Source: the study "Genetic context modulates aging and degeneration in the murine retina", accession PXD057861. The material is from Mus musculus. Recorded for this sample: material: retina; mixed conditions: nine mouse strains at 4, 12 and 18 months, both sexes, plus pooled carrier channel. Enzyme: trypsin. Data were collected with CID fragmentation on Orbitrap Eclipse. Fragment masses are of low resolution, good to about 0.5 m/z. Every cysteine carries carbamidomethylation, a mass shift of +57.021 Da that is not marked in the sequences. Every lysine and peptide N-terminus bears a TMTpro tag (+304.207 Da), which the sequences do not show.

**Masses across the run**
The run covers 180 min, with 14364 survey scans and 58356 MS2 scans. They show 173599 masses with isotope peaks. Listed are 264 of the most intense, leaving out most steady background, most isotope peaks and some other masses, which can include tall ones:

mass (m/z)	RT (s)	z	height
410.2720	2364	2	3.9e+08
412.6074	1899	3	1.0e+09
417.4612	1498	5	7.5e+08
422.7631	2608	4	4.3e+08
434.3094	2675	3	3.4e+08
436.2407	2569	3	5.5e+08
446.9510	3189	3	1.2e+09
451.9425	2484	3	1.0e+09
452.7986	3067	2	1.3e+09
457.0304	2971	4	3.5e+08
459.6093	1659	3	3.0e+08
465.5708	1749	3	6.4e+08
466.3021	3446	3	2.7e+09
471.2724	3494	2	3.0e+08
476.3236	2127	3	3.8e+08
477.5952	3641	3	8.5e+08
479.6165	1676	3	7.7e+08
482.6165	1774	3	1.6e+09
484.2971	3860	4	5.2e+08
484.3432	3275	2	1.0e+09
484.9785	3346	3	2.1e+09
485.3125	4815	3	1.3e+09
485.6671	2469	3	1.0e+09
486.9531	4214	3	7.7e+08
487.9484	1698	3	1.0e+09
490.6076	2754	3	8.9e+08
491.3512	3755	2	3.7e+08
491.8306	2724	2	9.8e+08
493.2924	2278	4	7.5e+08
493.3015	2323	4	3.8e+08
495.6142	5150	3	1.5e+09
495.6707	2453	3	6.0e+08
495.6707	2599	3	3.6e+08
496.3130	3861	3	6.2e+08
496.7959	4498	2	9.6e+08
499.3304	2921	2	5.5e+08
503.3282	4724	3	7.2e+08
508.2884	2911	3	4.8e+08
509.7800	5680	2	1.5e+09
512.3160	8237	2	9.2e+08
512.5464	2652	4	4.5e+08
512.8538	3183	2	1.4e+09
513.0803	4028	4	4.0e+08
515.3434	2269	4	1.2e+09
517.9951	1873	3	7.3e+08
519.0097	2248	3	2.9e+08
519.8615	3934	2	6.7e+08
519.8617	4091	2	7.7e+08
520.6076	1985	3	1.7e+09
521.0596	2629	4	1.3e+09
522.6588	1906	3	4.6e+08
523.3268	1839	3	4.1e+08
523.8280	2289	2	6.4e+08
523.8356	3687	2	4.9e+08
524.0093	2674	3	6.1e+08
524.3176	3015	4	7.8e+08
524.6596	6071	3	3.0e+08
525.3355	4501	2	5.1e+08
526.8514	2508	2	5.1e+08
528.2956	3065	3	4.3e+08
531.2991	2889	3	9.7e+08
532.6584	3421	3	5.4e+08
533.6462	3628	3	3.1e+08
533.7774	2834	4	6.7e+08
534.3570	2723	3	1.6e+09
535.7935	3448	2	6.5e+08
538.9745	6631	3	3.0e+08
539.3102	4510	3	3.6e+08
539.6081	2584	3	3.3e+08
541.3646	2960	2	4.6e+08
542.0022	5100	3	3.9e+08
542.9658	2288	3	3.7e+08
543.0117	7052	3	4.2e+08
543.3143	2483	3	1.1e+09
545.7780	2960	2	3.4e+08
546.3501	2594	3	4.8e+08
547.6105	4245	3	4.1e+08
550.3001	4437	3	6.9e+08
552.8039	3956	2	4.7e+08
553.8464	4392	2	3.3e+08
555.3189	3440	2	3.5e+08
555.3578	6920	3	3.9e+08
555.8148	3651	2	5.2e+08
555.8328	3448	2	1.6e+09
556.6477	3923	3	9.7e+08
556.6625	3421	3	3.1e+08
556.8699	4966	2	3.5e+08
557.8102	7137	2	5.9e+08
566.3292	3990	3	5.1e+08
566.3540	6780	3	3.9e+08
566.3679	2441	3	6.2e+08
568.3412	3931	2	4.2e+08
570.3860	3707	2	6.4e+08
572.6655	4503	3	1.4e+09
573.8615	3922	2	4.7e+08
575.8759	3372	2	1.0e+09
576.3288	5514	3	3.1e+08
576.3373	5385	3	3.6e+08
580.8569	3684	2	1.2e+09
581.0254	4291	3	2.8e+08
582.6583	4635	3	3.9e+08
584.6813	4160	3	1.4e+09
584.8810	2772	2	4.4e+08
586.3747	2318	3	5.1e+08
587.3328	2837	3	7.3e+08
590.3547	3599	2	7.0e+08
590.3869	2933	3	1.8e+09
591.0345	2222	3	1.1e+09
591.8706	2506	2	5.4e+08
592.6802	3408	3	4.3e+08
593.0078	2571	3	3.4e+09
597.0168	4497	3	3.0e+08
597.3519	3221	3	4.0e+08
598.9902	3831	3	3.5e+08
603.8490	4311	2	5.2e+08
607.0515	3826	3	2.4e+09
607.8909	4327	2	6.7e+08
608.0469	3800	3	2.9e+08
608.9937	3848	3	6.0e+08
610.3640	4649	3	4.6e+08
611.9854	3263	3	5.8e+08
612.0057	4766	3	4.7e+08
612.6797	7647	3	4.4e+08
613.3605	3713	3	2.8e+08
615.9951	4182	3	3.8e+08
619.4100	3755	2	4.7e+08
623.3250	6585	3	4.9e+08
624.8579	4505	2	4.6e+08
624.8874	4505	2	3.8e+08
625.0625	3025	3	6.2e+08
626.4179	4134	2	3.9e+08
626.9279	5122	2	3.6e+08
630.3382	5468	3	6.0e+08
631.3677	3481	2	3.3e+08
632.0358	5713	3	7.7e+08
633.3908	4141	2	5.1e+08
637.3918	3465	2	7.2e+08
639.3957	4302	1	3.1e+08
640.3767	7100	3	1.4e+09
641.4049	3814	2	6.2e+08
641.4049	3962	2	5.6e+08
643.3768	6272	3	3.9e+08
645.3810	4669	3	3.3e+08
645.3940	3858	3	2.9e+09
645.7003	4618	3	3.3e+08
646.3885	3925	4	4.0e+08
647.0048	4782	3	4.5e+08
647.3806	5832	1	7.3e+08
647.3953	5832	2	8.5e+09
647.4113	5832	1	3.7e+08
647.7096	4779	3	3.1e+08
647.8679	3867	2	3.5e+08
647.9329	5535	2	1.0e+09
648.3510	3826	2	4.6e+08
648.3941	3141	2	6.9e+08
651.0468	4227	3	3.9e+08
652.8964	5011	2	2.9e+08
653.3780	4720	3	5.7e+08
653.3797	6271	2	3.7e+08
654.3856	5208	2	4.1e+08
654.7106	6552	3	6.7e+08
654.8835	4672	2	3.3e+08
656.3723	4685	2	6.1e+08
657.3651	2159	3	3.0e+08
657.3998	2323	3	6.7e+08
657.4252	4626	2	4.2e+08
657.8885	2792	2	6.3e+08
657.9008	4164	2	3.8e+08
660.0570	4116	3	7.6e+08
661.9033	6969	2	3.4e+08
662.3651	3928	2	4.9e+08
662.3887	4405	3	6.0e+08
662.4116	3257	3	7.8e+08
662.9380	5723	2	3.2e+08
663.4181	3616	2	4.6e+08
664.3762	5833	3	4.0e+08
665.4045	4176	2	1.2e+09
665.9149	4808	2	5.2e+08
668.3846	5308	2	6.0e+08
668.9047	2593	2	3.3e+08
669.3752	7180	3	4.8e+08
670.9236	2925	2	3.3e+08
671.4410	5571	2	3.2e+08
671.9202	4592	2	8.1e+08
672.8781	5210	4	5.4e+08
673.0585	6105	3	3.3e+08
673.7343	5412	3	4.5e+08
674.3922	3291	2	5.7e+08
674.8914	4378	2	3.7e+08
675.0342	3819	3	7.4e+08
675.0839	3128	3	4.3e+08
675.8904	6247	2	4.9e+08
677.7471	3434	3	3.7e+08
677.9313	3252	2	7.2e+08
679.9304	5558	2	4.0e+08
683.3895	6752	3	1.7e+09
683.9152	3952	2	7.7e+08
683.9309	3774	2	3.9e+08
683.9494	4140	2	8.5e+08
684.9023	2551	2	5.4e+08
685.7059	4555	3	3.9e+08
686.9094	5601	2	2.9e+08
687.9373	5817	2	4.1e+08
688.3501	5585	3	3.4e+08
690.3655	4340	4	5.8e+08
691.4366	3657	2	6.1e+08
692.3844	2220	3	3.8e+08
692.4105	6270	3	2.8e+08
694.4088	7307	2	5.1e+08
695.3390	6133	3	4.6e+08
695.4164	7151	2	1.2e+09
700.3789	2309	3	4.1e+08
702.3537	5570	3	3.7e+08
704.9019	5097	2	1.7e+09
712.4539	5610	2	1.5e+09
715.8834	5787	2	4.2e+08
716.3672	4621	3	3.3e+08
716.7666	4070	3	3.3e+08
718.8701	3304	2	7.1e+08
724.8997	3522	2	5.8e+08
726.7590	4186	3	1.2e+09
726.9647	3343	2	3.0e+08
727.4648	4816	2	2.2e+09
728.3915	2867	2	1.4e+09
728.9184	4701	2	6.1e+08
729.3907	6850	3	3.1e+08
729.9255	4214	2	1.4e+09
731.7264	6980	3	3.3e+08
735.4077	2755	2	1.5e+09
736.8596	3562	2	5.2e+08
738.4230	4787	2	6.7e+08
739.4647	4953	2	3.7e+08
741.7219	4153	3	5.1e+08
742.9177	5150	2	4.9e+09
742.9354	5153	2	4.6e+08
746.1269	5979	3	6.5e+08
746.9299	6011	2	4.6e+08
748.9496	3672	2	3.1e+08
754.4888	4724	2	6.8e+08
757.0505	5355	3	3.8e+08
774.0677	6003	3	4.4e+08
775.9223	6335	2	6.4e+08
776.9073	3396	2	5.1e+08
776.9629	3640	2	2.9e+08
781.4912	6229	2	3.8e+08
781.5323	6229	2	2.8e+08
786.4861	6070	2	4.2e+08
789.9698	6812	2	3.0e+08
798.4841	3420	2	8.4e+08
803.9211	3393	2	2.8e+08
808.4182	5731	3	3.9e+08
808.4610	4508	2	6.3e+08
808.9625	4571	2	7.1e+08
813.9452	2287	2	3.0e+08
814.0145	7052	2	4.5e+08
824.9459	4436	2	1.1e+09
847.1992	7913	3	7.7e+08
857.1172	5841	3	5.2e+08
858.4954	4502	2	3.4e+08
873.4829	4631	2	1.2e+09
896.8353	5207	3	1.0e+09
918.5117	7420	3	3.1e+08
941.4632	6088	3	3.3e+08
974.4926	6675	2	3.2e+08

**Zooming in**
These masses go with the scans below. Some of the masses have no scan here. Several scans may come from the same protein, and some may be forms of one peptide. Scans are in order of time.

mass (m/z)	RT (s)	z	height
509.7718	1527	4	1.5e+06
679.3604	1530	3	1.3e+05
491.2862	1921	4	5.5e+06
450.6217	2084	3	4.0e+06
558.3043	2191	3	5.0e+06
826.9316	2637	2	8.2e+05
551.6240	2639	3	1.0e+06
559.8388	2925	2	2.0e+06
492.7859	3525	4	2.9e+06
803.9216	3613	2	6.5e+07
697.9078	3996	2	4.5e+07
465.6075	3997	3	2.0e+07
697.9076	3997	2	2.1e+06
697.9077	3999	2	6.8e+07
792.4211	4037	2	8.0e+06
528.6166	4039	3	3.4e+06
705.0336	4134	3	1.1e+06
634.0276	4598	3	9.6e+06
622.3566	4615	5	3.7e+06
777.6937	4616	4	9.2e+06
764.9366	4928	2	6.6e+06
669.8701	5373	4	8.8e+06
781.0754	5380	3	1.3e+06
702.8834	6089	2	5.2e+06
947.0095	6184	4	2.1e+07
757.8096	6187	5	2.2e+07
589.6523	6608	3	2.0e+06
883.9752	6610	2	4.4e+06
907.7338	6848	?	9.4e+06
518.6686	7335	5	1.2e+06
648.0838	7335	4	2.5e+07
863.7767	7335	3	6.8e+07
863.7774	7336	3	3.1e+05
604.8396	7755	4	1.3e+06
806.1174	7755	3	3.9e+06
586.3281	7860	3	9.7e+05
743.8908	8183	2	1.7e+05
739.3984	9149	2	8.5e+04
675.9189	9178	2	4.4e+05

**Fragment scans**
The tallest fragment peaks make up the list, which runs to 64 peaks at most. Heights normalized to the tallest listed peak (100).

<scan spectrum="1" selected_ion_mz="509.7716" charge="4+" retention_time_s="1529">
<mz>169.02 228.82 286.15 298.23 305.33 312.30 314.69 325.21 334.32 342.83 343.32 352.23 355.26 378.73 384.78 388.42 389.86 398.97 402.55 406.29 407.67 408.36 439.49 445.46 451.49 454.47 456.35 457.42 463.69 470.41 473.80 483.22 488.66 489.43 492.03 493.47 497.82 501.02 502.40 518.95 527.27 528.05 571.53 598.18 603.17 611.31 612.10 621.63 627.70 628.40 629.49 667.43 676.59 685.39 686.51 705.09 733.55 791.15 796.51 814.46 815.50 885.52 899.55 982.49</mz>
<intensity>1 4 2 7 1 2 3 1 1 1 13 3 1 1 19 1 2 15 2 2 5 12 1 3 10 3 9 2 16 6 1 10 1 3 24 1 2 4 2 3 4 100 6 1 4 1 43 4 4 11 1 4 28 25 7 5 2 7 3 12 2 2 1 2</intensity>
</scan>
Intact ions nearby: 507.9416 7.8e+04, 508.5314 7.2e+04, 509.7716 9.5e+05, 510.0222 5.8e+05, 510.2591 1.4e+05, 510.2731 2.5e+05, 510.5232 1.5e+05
Marked peaks:
  312.30 y2 +HR
  456.35 y4 +GS
  228.82 y4++
  628.40 y6 +GD
  314.69 y6++
  685.39 y7 +G
  343.32 y7++
  814.46 y8 +E
  885.52 y9 +A
  982.49 y10 +P
  492.03 y10++
  463.69 b3++ +TSK
  528.05 b4++ +E
  612.10 b6++ +PA
  676.59 b7++ +E
  705.09 b8++ +G
  733.55 b9++ +G
  791.15 b10++ +D
  796.51 y8-H2O
  398.97 y8-H2O++
  457.42 y4 iso1
  629.49 y6 iso1
  686.51 y7 iso1
  815.50 y8 iso1
Sequences that fit: {"TSKEPAEGGDGSHR": "very strong, 99%"}
Protein: Synaptic vesicle membrane protein VAT-1 homolog-like (Vat1l, Q80TB8)

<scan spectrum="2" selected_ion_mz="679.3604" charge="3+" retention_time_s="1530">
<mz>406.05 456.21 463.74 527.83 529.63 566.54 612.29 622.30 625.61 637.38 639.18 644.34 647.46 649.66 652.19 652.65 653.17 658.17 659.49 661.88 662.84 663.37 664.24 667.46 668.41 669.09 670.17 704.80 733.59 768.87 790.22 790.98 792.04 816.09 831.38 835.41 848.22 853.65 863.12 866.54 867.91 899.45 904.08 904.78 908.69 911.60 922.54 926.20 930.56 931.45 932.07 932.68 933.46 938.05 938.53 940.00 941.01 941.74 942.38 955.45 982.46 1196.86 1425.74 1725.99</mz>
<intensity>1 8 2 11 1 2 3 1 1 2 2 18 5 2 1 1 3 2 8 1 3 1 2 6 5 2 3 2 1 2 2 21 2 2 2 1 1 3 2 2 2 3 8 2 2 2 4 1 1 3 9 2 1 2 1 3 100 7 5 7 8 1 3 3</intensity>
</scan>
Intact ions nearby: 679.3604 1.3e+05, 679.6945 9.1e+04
Same neutral mass as scan 1, in a different charge state and at about the same time. The peaks in common include that scan's b4++, b10++, y4 and y10.
Marked peaks:
  456.21 y4
  982.46 y10
  816.09 y13++ +SKE
  527.83 b4++
  790.98 b10++
  863.12 b12++ +GS
  931.45 b13++ +H
  922.54 b13-H2O++
Sequences that fit: {"TSKEPAEGGDGSHR": "very strong, 99%"}
Protein: Synaptic vesicle membrane protein VAT-1 homolog-like (Vat1l, Q80TB8)

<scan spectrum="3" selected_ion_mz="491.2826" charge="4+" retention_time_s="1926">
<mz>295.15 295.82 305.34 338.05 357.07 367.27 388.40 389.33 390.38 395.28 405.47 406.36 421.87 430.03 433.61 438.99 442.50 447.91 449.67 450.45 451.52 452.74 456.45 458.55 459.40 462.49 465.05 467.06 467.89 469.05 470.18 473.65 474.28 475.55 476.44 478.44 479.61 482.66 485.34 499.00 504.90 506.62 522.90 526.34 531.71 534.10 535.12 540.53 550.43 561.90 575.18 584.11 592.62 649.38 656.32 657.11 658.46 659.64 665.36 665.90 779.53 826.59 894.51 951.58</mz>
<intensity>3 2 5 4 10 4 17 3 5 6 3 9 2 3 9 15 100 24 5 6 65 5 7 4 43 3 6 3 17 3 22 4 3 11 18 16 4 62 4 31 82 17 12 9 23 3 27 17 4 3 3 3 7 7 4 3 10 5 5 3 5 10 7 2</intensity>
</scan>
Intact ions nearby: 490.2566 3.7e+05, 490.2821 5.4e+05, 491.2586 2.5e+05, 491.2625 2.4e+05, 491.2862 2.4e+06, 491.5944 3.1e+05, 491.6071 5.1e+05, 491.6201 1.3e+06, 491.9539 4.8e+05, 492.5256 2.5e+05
Marked peaks:
  451.52 y1 +K
  442.50 y2++ +K
  506.62 y3++ +Q
  535.12 y4++ +G
  649.38 y6++ +ND
  406.36 b1 +T
  550.43 b3 +SG
  665.36 b4 +D
  894.51 b6 +ND
  447.91 b6++
  476.44 b7++ +G
  540.53 b8++ +Q
  438.99 b6-H2O++
Sequences that fit: {"TSGDNDGQKK": "very strong, 99%"}
Protein: Calmodulin regulator protein PCP4 (Pcp4, P63054)

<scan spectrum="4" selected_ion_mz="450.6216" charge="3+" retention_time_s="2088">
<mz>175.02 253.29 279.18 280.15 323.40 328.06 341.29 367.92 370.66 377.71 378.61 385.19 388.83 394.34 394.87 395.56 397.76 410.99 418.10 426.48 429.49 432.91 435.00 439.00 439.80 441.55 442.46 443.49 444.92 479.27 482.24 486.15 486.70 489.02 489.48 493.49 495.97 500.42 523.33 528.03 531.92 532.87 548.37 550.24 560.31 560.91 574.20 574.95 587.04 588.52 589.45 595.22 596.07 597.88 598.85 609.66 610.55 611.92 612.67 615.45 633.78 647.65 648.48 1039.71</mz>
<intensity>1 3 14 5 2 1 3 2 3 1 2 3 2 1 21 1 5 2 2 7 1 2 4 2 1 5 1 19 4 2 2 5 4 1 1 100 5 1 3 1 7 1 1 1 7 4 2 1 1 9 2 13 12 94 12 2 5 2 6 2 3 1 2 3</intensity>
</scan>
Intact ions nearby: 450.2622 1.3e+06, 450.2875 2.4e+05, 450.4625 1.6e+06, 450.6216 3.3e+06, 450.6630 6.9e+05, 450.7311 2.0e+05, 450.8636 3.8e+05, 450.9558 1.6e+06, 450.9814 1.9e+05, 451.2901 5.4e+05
Marked peaks: no assignments
Sequences that fit: not identified

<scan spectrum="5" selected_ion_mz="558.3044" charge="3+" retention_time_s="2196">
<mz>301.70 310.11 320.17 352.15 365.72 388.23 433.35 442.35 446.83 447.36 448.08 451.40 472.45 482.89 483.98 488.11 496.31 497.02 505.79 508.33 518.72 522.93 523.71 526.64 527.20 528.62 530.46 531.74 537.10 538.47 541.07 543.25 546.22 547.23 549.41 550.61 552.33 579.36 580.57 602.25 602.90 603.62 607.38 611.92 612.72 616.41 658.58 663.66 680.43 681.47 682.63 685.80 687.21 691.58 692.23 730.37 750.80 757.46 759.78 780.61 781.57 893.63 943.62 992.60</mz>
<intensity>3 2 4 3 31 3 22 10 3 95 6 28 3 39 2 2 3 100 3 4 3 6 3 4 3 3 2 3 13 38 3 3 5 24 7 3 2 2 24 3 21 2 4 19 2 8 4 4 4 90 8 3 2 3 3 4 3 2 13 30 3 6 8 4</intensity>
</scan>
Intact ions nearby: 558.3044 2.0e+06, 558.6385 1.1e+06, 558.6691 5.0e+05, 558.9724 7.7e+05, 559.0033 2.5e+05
Marked peaks:
  451.40 y1 +K
  580.57 y2 +E
  681.47 y3 +T
  780.61 y4 +V
  943.62 y5 +Y
  472.45 y5++
  616.41 y7++ +CQ
  442.35 b1 +H
  730.37 b3 +CQ
  365.72 b3++
  893.63 b4 +Y
  447.36 b4++
  992.60 b5 +V
  497.02 b5++
  547.23 b6++ +T
  611.92 b7++ +E
  433.35 y1-H2O
  538.47 b6-H2O++
  602.90 b7-H2O++
  682.63 y3 iso1
  781.57 y4 iso1
Sequences that fit: {"HCQYVTEK": "very strong, 99%"}
Protein: a variant or close relative of Fructose-bisphosphate aldolase A (Aldoa, P05064)

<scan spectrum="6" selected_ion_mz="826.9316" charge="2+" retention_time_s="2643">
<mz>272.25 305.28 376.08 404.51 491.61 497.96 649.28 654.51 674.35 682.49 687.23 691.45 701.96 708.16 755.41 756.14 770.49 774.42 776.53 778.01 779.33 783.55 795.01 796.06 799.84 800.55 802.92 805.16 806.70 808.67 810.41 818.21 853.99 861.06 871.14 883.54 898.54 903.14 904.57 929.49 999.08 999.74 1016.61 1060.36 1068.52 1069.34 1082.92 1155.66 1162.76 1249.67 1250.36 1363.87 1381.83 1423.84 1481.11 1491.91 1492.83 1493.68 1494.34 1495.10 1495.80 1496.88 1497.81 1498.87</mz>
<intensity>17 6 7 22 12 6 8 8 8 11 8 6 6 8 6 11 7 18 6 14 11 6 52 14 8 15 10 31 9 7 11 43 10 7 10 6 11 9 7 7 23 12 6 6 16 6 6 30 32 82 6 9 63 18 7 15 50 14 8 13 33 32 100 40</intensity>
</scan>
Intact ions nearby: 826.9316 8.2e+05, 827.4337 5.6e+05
Marked peaks:
  272.25 y2 +PR
  770.49 y7
  898.54 y8 +Q
  999.74 y9 +T
  1162.76 y10 +Y
  1249.67 y11 +S
  404.51 b1 +V
  654.51 b3 +SY
  755.41 b4 +T
  883.54 b5 +Q
  1068.52 b7 +GQ
  1155.66 b8 +S
  1381.83 b10 +PE
  1363.87 b10-H2O
  491.61 b2 or y9-H2O++
  818.21 precursor-H2O++
  1069.34 b7 iso1
Sequences that fit: {"VSYTQGQSPEPR": "very strong, 99%"}
Protein: UPF0598 protein C8orf82 homolog (Q8VE95)

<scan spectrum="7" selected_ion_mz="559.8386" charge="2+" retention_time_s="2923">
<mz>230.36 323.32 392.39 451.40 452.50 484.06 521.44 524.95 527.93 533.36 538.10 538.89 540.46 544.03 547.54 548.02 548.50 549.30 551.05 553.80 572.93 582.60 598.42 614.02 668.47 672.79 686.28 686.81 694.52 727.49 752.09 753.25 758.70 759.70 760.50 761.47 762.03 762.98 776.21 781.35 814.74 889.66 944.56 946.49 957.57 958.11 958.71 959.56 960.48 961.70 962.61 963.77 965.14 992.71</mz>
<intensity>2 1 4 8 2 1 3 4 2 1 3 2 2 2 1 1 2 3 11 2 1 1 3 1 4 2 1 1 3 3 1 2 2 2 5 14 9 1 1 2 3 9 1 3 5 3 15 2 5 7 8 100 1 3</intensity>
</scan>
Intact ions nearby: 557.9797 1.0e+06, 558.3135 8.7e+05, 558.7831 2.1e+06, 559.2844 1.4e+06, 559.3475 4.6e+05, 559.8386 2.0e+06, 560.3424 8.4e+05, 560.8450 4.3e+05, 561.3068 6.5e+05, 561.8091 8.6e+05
Marked peaks: no assignments
Sequences that fit: unassigned

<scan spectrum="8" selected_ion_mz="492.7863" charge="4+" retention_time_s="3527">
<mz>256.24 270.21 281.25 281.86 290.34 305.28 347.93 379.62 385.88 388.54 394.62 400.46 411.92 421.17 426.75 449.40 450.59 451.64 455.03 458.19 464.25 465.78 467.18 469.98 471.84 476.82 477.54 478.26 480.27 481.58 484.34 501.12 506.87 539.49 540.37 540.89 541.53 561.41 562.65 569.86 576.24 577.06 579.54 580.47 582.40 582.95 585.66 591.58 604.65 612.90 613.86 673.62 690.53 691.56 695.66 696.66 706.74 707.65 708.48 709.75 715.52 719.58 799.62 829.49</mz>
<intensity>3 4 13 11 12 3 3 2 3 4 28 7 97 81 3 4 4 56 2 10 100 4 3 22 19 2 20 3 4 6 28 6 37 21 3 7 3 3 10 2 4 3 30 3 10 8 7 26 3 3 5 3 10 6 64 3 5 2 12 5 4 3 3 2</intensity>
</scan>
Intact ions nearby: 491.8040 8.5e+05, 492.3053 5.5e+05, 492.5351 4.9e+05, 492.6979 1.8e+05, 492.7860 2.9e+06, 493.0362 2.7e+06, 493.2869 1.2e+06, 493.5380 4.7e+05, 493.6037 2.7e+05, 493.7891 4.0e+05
Marked peaks:
  451.64 y1 +K
  579.54 y2 +Q
  290.34 y2++
  708.48 y3 +E
  539.49 b2 +PH
  799.62 b4 +PY
  484.34 b6++ +PA
  582.40 b8++ +LT(-h2o)
  695.66 b10++ +PE
  690.53 y3-H2O
  540.37 b2 iso1
  580.47 y2 iso1
Sequences that fit: {"PHPYPALT(-h2o)PEQK": "moderate, 70%", "PHPYPALTPE(-h2o)QK": "very weak, 20%"}
Protein: Fructose-bisphosphate aldolase A (Aldoa, P05064)

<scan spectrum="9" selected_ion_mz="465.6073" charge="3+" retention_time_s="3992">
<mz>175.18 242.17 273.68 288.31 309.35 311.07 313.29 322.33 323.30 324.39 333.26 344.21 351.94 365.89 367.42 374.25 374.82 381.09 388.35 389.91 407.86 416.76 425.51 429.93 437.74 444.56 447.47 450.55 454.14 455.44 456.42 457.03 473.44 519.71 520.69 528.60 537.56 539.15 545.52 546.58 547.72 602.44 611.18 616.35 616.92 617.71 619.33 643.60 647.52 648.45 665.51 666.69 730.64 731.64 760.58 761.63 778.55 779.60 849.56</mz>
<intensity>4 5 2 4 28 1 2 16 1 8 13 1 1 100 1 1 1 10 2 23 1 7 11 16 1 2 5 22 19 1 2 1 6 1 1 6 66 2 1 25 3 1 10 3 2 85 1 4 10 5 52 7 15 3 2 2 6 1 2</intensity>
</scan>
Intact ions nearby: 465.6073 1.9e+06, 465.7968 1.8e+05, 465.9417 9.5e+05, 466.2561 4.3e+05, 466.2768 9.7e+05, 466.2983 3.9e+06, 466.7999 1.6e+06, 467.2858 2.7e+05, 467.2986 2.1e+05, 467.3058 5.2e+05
Marked peaks:
  175.18 y1 +R
  322.33 y2 +F
  450.55 y3 +Q
  665.51 y5 +QS
  333.26 y5++
  778.55 y6 +I
  389.91 y6++
  425.51 y7++ +A
  447.47 b2 +AA
  546.58 b3 +V
  617.71 b4 +A
  309.35 b4++
  730.64 b5 +I
  365.89 b5++
  429.93 b6++ +Q
  473.44 b7++ +S
  611.18 b9++ +QF
  647.52 y5-H2O
  324.39 y5-H2O++
  760.58 y6-H2O
  381.09 y6-H2O++
  537.56 b8++ or y4
  547.72 b3 iso1
  666.69 y5 iso1
  731.64 b5 iso1
  779.60 y6 iso1
Sequences that fit: {"AAVAIQSQFR": "very strong, 99%"}
Protein: Calmodulin regulator protein PCP4 (Pcp4, P63054)

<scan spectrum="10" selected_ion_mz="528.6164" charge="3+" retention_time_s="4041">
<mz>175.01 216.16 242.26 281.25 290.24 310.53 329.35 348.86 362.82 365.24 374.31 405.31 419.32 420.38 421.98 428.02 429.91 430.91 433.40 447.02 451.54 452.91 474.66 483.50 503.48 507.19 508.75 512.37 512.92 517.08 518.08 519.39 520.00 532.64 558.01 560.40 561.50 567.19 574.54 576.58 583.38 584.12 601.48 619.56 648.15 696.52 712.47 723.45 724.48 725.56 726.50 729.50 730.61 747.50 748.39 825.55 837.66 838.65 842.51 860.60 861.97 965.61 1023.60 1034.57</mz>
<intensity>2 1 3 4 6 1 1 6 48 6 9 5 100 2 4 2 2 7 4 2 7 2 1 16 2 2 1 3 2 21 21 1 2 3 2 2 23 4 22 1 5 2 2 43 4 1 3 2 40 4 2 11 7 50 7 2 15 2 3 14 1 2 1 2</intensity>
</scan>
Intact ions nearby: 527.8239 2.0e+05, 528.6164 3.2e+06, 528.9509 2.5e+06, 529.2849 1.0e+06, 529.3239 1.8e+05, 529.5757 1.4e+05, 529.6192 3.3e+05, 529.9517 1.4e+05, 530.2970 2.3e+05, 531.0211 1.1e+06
Marked peaks:
  290.24 y2 +DR
  419.32 y3 +E
  619.56 y5 +SI
  747.50 y6 +Q
  374.31 y6++
  860.60 y7 +L
  430.91 y7++
  1023.60 y8 +Y
  512.37 y8++
  433.40 b1 +Q
  561.50 b2 +Q
  724.48 b3 +Y
  362.82 b3++
  837.66 b4 +L
  483.50 b5++ +Q
  583.38 b7++ +SI
  648.15 b8++ +E
  729.50 y6-H2O
  421.98 y7-H2O++
  503.48 y8-H2O++
  518.08 b6-H2O++
  574.54 b7-H2O++
  405.31 a1
  420.38 y3 iso1
  725.56 b3 iso1
  748.39 y6 iso1
  838.65 b4 iso1
Sequences that fit: {"QQYLQSIEDR": "very strong, 99%"}
Protein: Succinate dehydrogenase [ubiquinone] iron-sulfur subunit, mitochondrial (Sdhb, Q9CQA3)

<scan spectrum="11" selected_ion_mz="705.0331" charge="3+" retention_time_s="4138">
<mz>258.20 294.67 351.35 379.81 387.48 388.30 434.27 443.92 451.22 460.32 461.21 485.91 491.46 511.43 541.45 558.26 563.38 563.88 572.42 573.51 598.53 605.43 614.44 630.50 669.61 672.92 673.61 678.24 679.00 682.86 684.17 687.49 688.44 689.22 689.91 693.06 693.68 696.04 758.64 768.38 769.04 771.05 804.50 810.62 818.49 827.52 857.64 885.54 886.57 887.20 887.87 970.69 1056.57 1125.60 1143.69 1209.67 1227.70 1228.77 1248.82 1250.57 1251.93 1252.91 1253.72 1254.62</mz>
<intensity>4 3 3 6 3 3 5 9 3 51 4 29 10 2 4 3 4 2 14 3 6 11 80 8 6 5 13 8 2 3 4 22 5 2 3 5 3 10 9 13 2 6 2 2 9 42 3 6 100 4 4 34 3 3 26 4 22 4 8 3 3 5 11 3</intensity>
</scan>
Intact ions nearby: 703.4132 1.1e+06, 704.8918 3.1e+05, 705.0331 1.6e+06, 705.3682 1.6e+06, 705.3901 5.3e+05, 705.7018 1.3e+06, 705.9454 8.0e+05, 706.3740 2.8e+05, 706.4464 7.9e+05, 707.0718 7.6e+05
Marked peaks:
  460.32 y4
  630.50 y6 +GL
  687.49 y7 +G
  857.64 y9 +GL
  485.91 y10++ +P(ox)
  1227.70 y13 +P(ox)GS
  614.44 y13++
  491.46 b2 +EG
  758.64 b5 +PLG
  886.57 b6 +Q
  443.92 b6++
  1143.69 b9 +P(ox)GS
  572.42 b9++
  771.05 b14++
  827.52 b15++ +L
  1209.67 y13-H2O
  605.43 y13-H2O++
  563.38 b9-H2O++
  818.49 b15-H2O++
  673.61 a4
  461.21 y4 iso1
  688.44 y7 iso1
  1228.77 y13 iso1
Sequences that fit: {"EGPLGQP(ox)GSP(ox)GLGGLP(ox)GDR": "moderate, 75%", "other": "very weak, 25%"}
Protein: Collagen alpha-2(IV) chain (Col4a2, P08122), if the peptide is right

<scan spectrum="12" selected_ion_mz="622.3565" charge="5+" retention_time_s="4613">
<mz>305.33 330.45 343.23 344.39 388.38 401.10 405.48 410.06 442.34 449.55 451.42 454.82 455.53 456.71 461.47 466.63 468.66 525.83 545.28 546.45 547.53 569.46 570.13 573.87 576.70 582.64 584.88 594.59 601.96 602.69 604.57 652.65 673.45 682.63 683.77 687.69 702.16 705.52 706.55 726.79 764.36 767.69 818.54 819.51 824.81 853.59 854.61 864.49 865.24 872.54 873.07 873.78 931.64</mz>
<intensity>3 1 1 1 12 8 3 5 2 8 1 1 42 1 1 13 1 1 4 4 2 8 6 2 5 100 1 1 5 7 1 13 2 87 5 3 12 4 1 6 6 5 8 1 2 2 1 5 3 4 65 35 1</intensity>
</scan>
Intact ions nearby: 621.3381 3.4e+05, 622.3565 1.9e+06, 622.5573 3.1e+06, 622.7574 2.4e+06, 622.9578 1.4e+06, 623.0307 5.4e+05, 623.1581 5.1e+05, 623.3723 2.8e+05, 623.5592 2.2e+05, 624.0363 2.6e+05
Marked peaks:
  601.96 y8++
  652.65 y9++ +T
  702.16 y10++ +V
  767.69 y11++ +M
  873.07 y13++ +PN
  582.64 y13+++
  705.52 b4
  818.54 b5 +L
  466.63 b6++ +L
  682.63 b7++ +K
  853.59 b10++ +PNM
  706.55 b4 iso1
  819.51 b5 iso1
Sequences that fit: {"LEGTLLKPNMVTPGHACTQK": "very strong, 99%"}
Protein: Fructose-bisphosphate aldolase A (Aldoa, P05064)

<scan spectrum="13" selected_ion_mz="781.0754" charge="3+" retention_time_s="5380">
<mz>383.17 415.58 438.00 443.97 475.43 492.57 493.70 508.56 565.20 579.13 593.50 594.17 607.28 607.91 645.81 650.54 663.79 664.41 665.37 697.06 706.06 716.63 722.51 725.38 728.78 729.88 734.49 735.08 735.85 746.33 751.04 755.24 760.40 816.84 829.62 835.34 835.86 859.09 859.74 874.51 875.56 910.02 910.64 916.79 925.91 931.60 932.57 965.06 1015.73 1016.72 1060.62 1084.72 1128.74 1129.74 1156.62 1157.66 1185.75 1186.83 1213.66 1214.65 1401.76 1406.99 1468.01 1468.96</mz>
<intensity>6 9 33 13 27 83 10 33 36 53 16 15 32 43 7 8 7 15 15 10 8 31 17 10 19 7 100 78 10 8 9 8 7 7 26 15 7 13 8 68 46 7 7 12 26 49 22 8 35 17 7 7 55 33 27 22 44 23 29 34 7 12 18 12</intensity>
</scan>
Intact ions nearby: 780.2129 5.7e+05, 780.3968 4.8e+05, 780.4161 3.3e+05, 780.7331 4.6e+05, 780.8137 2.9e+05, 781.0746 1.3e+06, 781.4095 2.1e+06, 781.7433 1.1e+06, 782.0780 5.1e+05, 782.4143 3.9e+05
Marked peaks:
  664.41 y6
  874.51 y8 +PP(ox)
  438.00 y8++
  931.60 y9 +G
  1156.62 y11 +PQ
  579.13 y11++
  1213.66 y12 +G
  663.79 y13++ +I
  728.78 y14++ +E
  475.43 b2 +GL
  716.63 b5 +P(ox)GA
  829.62 b6 +L
  415.58 b6++
  443.97 b7++ +G
  1015.73 b8 +E
  508.56 b8++
  1128.74 b9 +I
  1185.75 b10 +G
  593.50 b10++
  706.06 b12++ +PQ
  1468.01 b13 +G
  734.49 b13++
  925.91 b17++
  760.40 y7-NH3
  697.06 b12-H2O++
  859.09 b16-H2O++
  916.79 b17-H2O++
  607.28 y5 or y12++
  875.56 y8 iso1
  932.57 y9 iso1
  1016.72 b8 iso1
  1129.74 b9 iso1
  1157.66 y11 iso1
  1186.83 b10 iso1
  1468.96 b13 iso1
Sequences that fit: {"GLP(ox)GALGEIGPQGPP(ox)GDP(ox)GFR": "moderate, 75%", "other": "very weak, 25%"}
Protein: Collagen alpha-2(IV) chain (Col4a2, P08122), if the peptide is right

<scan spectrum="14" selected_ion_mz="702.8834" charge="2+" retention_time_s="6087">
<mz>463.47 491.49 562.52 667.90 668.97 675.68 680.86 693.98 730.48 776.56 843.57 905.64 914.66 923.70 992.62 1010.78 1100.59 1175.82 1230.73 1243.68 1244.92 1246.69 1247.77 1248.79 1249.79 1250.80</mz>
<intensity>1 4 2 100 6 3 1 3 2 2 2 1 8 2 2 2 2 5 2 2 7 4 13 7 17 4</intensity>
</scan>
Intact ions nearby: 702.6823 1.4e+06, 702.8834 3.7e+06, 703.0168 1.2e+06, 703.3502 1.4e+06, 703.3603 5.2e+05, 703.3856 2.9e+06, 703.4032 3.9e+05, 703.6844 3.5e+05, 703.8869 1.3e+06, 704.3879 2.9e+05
Marked peaks:
  843.57 y7
  914.66 y8 +A
  491.49 b1 +W
  562.52 b2 +A
  675.68 b3 +L
  923.70 b5 +TF
  1010.78 b6 +S
  905.64 b5-H2O
  463.47 a1
  693.98 precursor-H2O++
Sequences that fit: {"WALTFSYGR": "strong, 90%"}
Protein: Fructose-bisphosphate aldolase A (Aldoa, P05064) (or a close relative)

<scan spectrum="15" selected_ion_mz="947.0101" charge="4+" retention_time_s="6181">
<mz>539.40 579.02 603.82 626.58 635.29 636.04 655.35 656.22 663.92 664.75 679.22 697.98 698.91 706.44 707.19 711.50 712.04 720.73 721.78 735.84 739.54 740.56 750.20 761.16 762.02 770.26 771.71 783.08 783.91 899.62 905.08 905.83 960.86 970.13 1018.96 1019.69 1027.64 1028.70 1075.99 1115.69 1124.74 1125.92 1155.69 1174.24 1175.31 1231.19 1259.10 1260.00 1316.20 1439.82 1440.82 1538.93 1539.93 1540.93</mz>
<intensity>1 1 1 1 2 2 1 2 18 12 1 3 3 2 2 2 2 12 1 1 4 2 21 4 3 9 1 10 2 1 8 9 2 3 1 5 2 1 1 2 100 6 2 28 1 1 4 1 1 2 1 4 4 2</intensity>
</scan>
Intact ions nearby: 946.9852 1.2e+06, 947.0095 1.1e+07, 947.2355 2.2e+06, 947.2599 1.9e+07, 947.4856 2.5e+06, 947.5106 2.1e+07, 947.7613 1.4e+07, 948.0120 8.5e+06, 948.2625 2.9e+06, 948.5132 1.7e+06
Marked peaks:
  720.73 y3 +LKR
  905.08 y13++
  750.20 y17+++
  783.08 y18+++ +V
  1259.10 y20++ +GI
  739.54 b4
  663.92 b9++
  1439.82 b10 +I
  1538.93 b11 +V
  770.26 b11++
  721.78 y3 iso1
  740.56 b4 iso1
  1440.82 b10 iso1
  1539.93 b11 iso1
Sequences that fit: {"YASICQQNGIVPIVEPEILPDGDHDLKR": "very strong, 99%"}
Protein: Fructose-bisphosphate aldolase A (Aldoa, P05064) (or a close relative)

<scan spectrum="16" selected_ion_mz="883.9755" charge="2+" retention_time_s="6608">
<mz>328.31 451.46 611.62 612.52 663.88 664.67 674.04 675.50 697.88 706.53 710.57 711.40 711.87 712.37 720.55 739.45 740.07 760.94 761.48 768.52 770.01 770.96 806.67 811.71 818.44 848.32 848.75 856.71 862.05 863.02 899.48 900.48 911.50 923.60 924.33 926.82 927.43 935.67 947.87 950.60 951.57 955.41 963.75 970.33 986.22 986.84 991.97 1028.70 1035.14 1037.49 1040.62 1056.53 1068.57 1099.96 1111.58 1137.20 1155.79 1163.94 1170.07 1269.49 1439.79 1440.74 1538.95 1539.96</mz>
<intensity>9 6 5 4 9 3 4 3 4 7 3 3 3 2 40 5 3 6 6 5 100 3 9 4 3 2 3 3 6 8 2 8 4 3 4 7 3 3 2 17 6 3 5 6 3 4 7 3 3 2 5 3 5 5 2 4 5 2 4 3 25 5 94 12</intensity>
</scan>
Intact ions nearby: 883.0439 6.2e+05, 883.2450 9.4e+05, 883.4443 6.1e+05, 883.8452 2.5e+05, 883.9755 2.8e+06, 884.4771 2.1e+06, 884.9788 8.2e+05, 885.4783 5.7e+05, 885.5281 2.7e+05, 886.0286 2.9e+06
Relative to scan 15, this peptide measures about 2018.07 Da lighter. Recurring here: scan 15's b4, b10 and b11.
Marked peaks:
  328.31 y3 +VPI
  1028.70 y9
  739.45 b4
  899.48 b5 +C
  1155.79 b7 +QQ
  1439.79 b10 +NGI
  1538.95 b11 +V
  1440.74 b10 iso1
  1539.96 b11 iso1
Sequences that fit: {"YASICQQNGIVPI": "strong, 95%"}
Protein: Fructose-bisphosphate aldolase A (Aldoa, P05064) (or a close relative)

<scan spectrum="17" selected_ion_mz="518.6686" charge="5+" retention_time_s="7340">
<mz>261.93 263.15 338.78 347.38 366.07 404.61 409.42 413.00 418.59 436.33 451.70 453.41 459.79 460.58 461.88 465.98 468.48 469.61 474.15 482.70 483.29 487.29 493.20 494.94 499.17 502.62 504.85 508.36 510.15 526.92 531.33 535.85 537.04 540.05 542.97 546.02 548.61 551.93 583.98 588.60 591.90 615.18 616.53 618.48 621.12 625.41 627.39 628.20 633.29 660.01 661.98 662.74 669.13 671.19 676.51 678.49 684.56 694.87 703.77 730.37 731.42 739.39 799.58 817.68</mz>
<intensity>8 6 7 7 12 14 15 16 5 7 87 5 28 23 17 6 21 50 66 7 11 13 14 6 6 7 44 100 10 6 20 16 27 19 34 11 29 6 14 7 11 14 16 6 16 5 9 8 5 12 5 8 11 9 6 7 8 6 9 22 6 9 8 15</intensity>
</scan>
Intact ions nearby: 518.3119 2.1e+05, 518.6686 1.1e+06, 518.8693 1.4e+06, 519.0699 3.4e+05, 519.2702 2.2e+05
Marked peaks:
  451.70 y1 +K
  261.93 y2++ +A
  469.61 y6++
  548.61 y8++ +SA
  583.98 y9++ +A
  627.39 y10++ +S
  671.19 y11++ +S
  468.48 b1 +Y
  730.37 b3 +FD
  817.68 b4 +S
  669.13 b9++
  799.58 b4-H2O
  731.42 b3 iso1
Sequences that fit: {"YFDSFGDLSSASAIMGNAK": "very strong, 99%"}
Protein: Hemoglobin subunit beta-1 (Hbb-b1, P02088) (or a close relative)

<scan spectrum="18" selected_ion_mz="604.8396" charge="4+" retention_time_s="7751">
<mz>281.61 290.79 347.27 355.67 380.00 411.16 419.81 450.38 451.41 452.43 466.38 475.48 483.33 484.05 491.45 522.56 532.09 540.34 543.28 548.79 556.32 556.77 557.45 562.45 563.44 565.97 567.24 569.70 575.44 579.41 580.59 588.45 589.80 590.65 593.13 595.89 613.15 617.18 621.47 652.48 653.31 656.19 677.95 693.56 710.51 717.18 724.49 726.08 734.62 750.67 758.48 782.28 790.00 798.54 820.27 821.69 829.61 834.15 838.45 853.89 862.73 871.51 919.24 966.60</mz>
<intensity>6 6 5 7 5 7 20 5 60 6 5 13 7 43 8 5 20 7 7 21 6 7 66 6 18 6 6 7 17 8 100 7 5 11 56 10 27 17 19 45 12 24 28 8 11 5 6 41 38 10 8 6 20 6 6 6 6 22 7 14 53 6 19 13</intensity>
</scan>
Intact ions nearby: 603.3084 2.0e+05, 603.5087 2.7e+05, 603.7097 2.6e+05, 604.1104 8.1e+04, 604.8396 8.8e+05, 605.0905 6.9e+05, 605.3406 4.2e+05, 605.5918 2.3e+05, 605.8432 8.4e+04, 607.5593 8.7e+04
Marked peaks:
  451.41 y1 +K
  580.59 y2 +E
  693.56 y3 +I
  750.67 y4 +G
  821.69 y5 +A
  475.48 y6++ +Q
  532.09 y7++ +L
  588.45 y8++ +L
  617.18 y9++ +G
  652.48 y10++ +A
  726.08 y11++ +F
  563.44 b2 +EE
  710.51 b3 +F
  838.45 b4 +Q
  966.60 b5 +Q
  484.05 b5++
  557.45 b6++ +F
  593.13 b7++ +A
  621.47 b8++ +G
  677.95 b9++ +L
  734.62 b10++ +L
  798.54 b11++ +Q
  834.15 b12++ +A
  862.73 b13++ +G
  562.45 y2-H2O
  452.43 y1 iso1
Sequences that fit: {"EEFQQFAGLLQAGIEK": "very strong, 99%"}
Protein: Quinone oxidoreductase (Cryz, P47199)

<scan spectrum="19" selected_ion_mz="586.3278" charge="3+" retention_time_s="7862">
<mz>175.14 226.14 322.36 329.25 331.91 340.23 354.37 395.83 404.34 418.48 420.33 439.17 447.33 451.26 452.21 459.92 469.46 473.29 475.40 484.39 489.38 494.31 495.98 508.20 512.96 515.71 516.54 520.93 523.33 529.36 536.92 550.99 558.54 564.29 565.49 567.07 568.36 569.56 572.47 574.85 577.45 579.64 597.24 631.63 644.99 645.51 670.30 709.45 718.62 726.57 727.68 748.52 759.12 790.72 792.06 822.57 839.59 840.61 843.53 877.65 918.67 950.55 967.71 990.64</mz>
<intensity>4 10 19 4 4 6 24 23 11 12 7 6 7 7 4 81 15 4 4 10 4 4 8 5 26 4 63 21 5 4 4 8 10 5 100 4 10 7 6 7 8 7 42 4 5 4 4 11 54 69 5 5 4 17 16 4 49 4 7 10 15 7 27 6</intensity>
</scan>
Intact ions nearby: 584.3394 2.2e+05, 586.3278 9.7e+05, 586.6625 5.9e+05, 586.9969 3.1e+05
Marked peaks:
  322.36 y2 +FR
  469.46 y3 +F
  726.57 y5 +EQ
  839.59 y6 +L
  420.33 y6++
  967.71 y7 +Q
  484.39 y7++
  597.24 y9++ +PQ
  418.48 b1 +L
  565.49 b2 +F
  790.72 b4 +PQ
  918.67 b5 +Q
  459.92 b5++
  516.54 b6++ +L
  644.99 b8++ +EQ
  718.62 b9++ +F
  792.06 b10++ +F
  822.57 y6-NH3
  709.45 y5-NH3 or b9-H2O++
  727.68 y5 iso1
  840.61 y6 iso1
Sequences that fit: {"LFPQQLEQFFR": "very strong, 99%"}
Protein: Carbonic anhydrase 14 (Ca14, Q9WVT6)

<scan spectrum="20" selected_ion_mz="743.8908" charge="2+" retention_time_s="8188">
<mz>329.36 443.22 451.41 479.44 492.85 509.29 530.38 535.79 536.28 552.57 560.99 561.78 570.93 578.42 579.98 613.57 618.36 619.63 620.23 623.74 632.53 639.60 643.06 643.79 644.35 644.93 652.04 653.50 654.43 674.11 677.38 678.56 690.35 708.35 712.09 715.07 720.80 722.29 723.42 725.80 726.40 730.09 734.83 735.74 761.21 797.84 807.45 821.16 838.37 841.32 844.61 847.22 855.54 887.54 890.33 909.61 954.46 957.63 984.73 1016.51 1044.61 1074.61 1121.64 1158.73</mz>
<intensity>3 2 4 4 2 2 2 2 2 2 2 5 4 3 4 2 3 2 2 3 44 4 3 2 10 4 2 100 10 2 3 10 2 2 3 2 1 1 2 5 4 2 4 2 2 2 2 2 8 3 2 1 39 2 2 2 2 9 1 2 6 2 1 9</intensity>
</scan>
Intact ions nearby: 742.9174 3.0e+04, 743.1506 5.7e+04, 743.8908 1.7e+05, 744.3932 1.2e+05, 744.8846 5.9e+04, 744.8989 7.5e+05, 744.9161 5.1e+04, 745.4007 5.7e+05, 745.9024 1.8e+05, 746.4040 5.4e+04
Marked peaks:
  329.36 y2 +FY
  855.54 y7
  632.53 b3 +DLV
  957.63 b6 +PDL
  1044.61 b7 +S
  1158.73 b8 +N
  838.37 y7-NH3
Sequences that fit: {"DLVPDLSNFY": "very strong, 99%"}
Protein: Succinate dehydrogenase [ubiquinone] iron-sulfur subunit, mitochondrial (Sdhb, Q9CQA3)

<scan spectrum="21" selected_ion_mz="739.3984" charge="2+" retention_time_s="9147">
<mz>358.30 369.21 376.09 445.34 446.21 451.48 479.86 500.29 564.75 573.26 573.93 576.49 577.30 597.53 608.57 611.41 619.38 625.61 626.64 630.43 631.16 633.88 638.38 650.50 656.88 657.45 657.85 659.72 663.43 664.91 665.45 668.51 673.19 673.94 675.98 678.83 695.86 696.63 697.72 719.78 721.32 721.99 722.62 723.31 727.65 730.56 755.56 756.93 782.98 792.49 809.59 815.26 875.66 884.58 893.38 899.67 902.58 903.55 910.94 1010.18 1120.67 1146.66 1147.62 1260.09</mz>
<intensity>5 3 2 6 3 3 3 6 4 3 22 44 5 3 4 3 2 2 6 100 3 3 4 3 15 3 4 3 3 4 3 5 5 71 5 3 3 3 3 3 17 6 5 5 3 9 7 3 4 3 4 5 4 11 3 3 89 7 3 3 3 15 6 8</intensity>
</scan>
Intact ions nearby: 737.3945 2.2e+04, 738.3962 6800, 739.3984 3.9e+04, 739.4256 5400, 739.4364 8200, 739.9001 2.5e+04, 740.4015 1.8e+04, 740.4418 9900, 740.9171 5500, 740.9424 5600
Marked peaks:
  576.49 y5
  597.53 b2 +YE
  668.51 b3 +A
  755.56 b4 +S
  902.58 b5 +F
  1146.66 b7 +PF
  792.49 y7-H2O
  650.50 b3-H2O
  884.58 b5-H2O
  730.56 precursor-H2O++
  577.30 y5 iso1
  903.55 b5 iso1
  1147.62 b7 iso1
Sequences that fit: {"YEASFPFLSL": "very strong, 99%"}
Protein: UPF0598 protein C8orf82 homolog (Q8VE95)

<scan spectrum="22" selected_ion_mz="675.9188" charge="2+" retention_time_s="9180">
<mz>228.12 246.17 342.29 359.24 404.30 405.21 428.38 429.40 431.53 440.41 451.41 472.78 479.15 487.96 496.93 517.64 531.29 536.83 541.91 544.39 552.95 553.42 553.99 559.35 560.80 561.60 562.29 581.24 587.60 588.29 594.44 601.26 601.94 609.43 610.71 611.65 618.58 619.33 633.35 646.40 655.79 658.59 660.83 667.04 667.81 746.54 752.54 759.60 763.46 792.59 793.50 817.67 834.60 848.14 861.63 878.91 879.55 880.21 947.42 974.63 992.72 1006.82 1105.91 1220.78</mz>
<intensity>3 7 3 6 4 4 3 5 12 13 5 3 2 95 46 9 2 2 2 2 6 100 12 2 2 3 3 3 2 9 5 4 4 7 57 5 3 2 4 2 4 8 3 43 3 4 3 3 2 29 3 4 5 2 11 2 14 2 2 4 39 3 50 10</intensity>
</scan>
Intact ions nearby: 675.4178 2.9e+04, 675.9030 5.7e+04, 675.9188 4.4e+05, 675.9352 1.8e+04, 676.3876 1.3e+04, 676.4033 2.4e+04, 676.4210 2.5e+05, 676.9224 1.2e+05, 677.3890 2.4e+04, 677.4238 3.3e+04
Marked peaks:
  246.17 y2 +NL
  359.24 y3 +L
  559.35 y5 +SL
  763.46 y7 +GF
  834.60 y8 +A
  404.30 b1 +V
  517.64 b2 +I
  588.29 b3 +A
  792.59 b5 +GF
  879.55 b6 +S
  992.72 b7 +L
  1105.91 b8 +L
  228.12 y2-H2O
  342.29 y3-NH3
  746.54 y7-NH3
  861.63 b6-H2O
  974.63 b7-H2O
  667.04 precursor-H2O++
  793.50 b5 iso1
Sequences that fit: {"VIAGFSLLNL": "very strong, 99%"}
Protein: Synaptic vesicle membrane protein VAT-1 homolog-like (Vat1l, Q80TB8)

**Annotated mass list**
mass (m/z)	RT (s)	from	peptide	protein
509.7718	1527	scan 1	TSKEPAEGGDGSHR	Vat1l
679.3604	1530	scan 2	TSKEPAEGGDGSHR	Vat1l
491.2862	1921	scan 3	TSGDNDGQKK	Pcp4
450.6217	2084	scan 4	unlabelled	-
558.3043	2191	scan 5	HCQYVTEK	a variant or close relative of Aldoa
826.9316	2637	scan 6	VSYTQGQSPEPR	UPF0598 protein C8orf82 homolog (Q8VE95)
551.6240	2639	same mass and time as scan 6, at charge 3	VSYTQGQSPEPR	UPF0598 protein C8orf82 homolog (Q8VE95)
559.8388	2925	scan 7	unlabelled	-
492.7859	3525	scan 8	PHPYPALT(-h2o)PEQK (site uncertain)	Aldoa
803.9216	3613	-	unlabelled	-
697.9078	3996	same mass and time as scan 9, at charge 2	AAVAIQSQFR	Pcp4
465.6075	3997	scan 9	AAVAIQSQFR	Pcp4
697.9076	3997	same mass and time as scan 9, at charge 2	AAVAIQSQFR	Pcp4
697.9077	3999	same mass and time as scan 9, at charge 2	AAVAIQSQFR	Pcp4
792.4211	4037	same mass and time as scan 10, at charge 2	QQYLQSIEDR	Sdhb
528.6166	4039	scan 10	QQYLQSIEDR	Sdhb
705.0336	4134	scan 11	EGPLGQP(ox)GSP(ox)GLGGLP(ox)GDR (uncertain)	Col4a2, if the peptide is right
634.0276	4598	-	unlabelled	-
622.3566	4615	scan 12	LEGTLLKPNMVTPGHACTQK	Aldoa
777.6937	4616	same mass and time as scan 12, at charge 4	LEGTLLKPNMVTPGHACTQK	Aldoa
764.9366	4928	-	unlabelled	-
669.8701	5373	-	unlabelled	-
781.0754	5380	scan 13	GLP(ox)GALGEIGPQGPP(ox)GDP(ox)GFR (uncertain)	Col4a2, if the peptide is right
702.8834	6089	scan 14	WALTFSYGR	Aldoa (or a close relative)
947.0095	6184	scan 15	YASICQQNGIVPIVEPEILPDGDHDLKR	Aldoa (or a close relative)
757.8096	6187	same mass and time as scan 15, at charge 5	YASICQQNGIVPIVEPEILPDGDHDLKR	Aldoa (or a close relative)
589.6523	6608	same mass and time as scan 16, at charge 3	YASICQQNGIVPI	Aldoa (or a close relative)
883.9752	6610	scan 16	YASICQQNGIVPI	Aldoa (or a close relative)
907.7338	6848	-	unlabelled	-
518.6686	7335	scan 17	YFDSFGDLSSASAIMGNAK	Hbb-b1 (or a close relative)
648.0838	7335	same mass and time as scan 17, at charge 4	YFDSFGDLSSASAIMGNAK	Hbb-b1 (or a close relative)
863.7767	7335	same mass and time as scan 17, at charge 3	YFDSFGDLSSASAIMGNAK	Hbb-b1 (or a close relative)
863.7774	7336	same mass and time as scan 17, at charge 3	YFDSFGDLSSASAIMGNAK	Hbb-b1 (or a close relative)
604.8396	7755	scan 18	EEFQQFAGLLQAGIEK	Cryz
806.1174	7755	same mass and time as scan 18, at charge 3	EEFQQFAGLLQAGIEK	Cryz
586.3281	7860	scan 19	LFPQQLEQFFR	Ca14
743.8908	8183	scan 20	DLVPDLSNFY	Sdhb
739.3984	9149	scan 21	YEASFPFLSL	UPF0598 protein C8orf82 homolog (Q8VE95)
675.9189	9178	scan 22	VIAGFSLLNL	Vat1l

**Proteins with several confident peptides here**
- Scans 1, 2 and 22: 2 peptides of Synaptic vesicle membrane protein VAT-1 homolog-like (Vat1l, Q80TB8). These scans cover residues 20-33 and 310-319 of its 417 residues.
- Scans 3 and 9: 2 peptides of Calmodulin regulator protein PCP4 (Pcp4, P63054). These scans cover residues 16-25 and 42-51 of its 62 residues.
- Scans 5, 8, 12, 14, 15 and 16: 6 peptides of Fructose-bisphosphate aldolase A (Aldoa, P05064) or of its close relatives.
- Scans 6 and 21: 2 peptides of UPF0598 protein C8orf82 homolog (Q8VE95). These scans cover residues 30-41 and 90-99 of its 218 residues.
- Scans 10 and 20: 2 peptides of Succinate dehydrogenase [ubiquinone] iron-sulfur subunit, mitochondrial (Sdhb, Q9CQA3). These scans cover residues 140-149 and 170-179 of its 282 residues.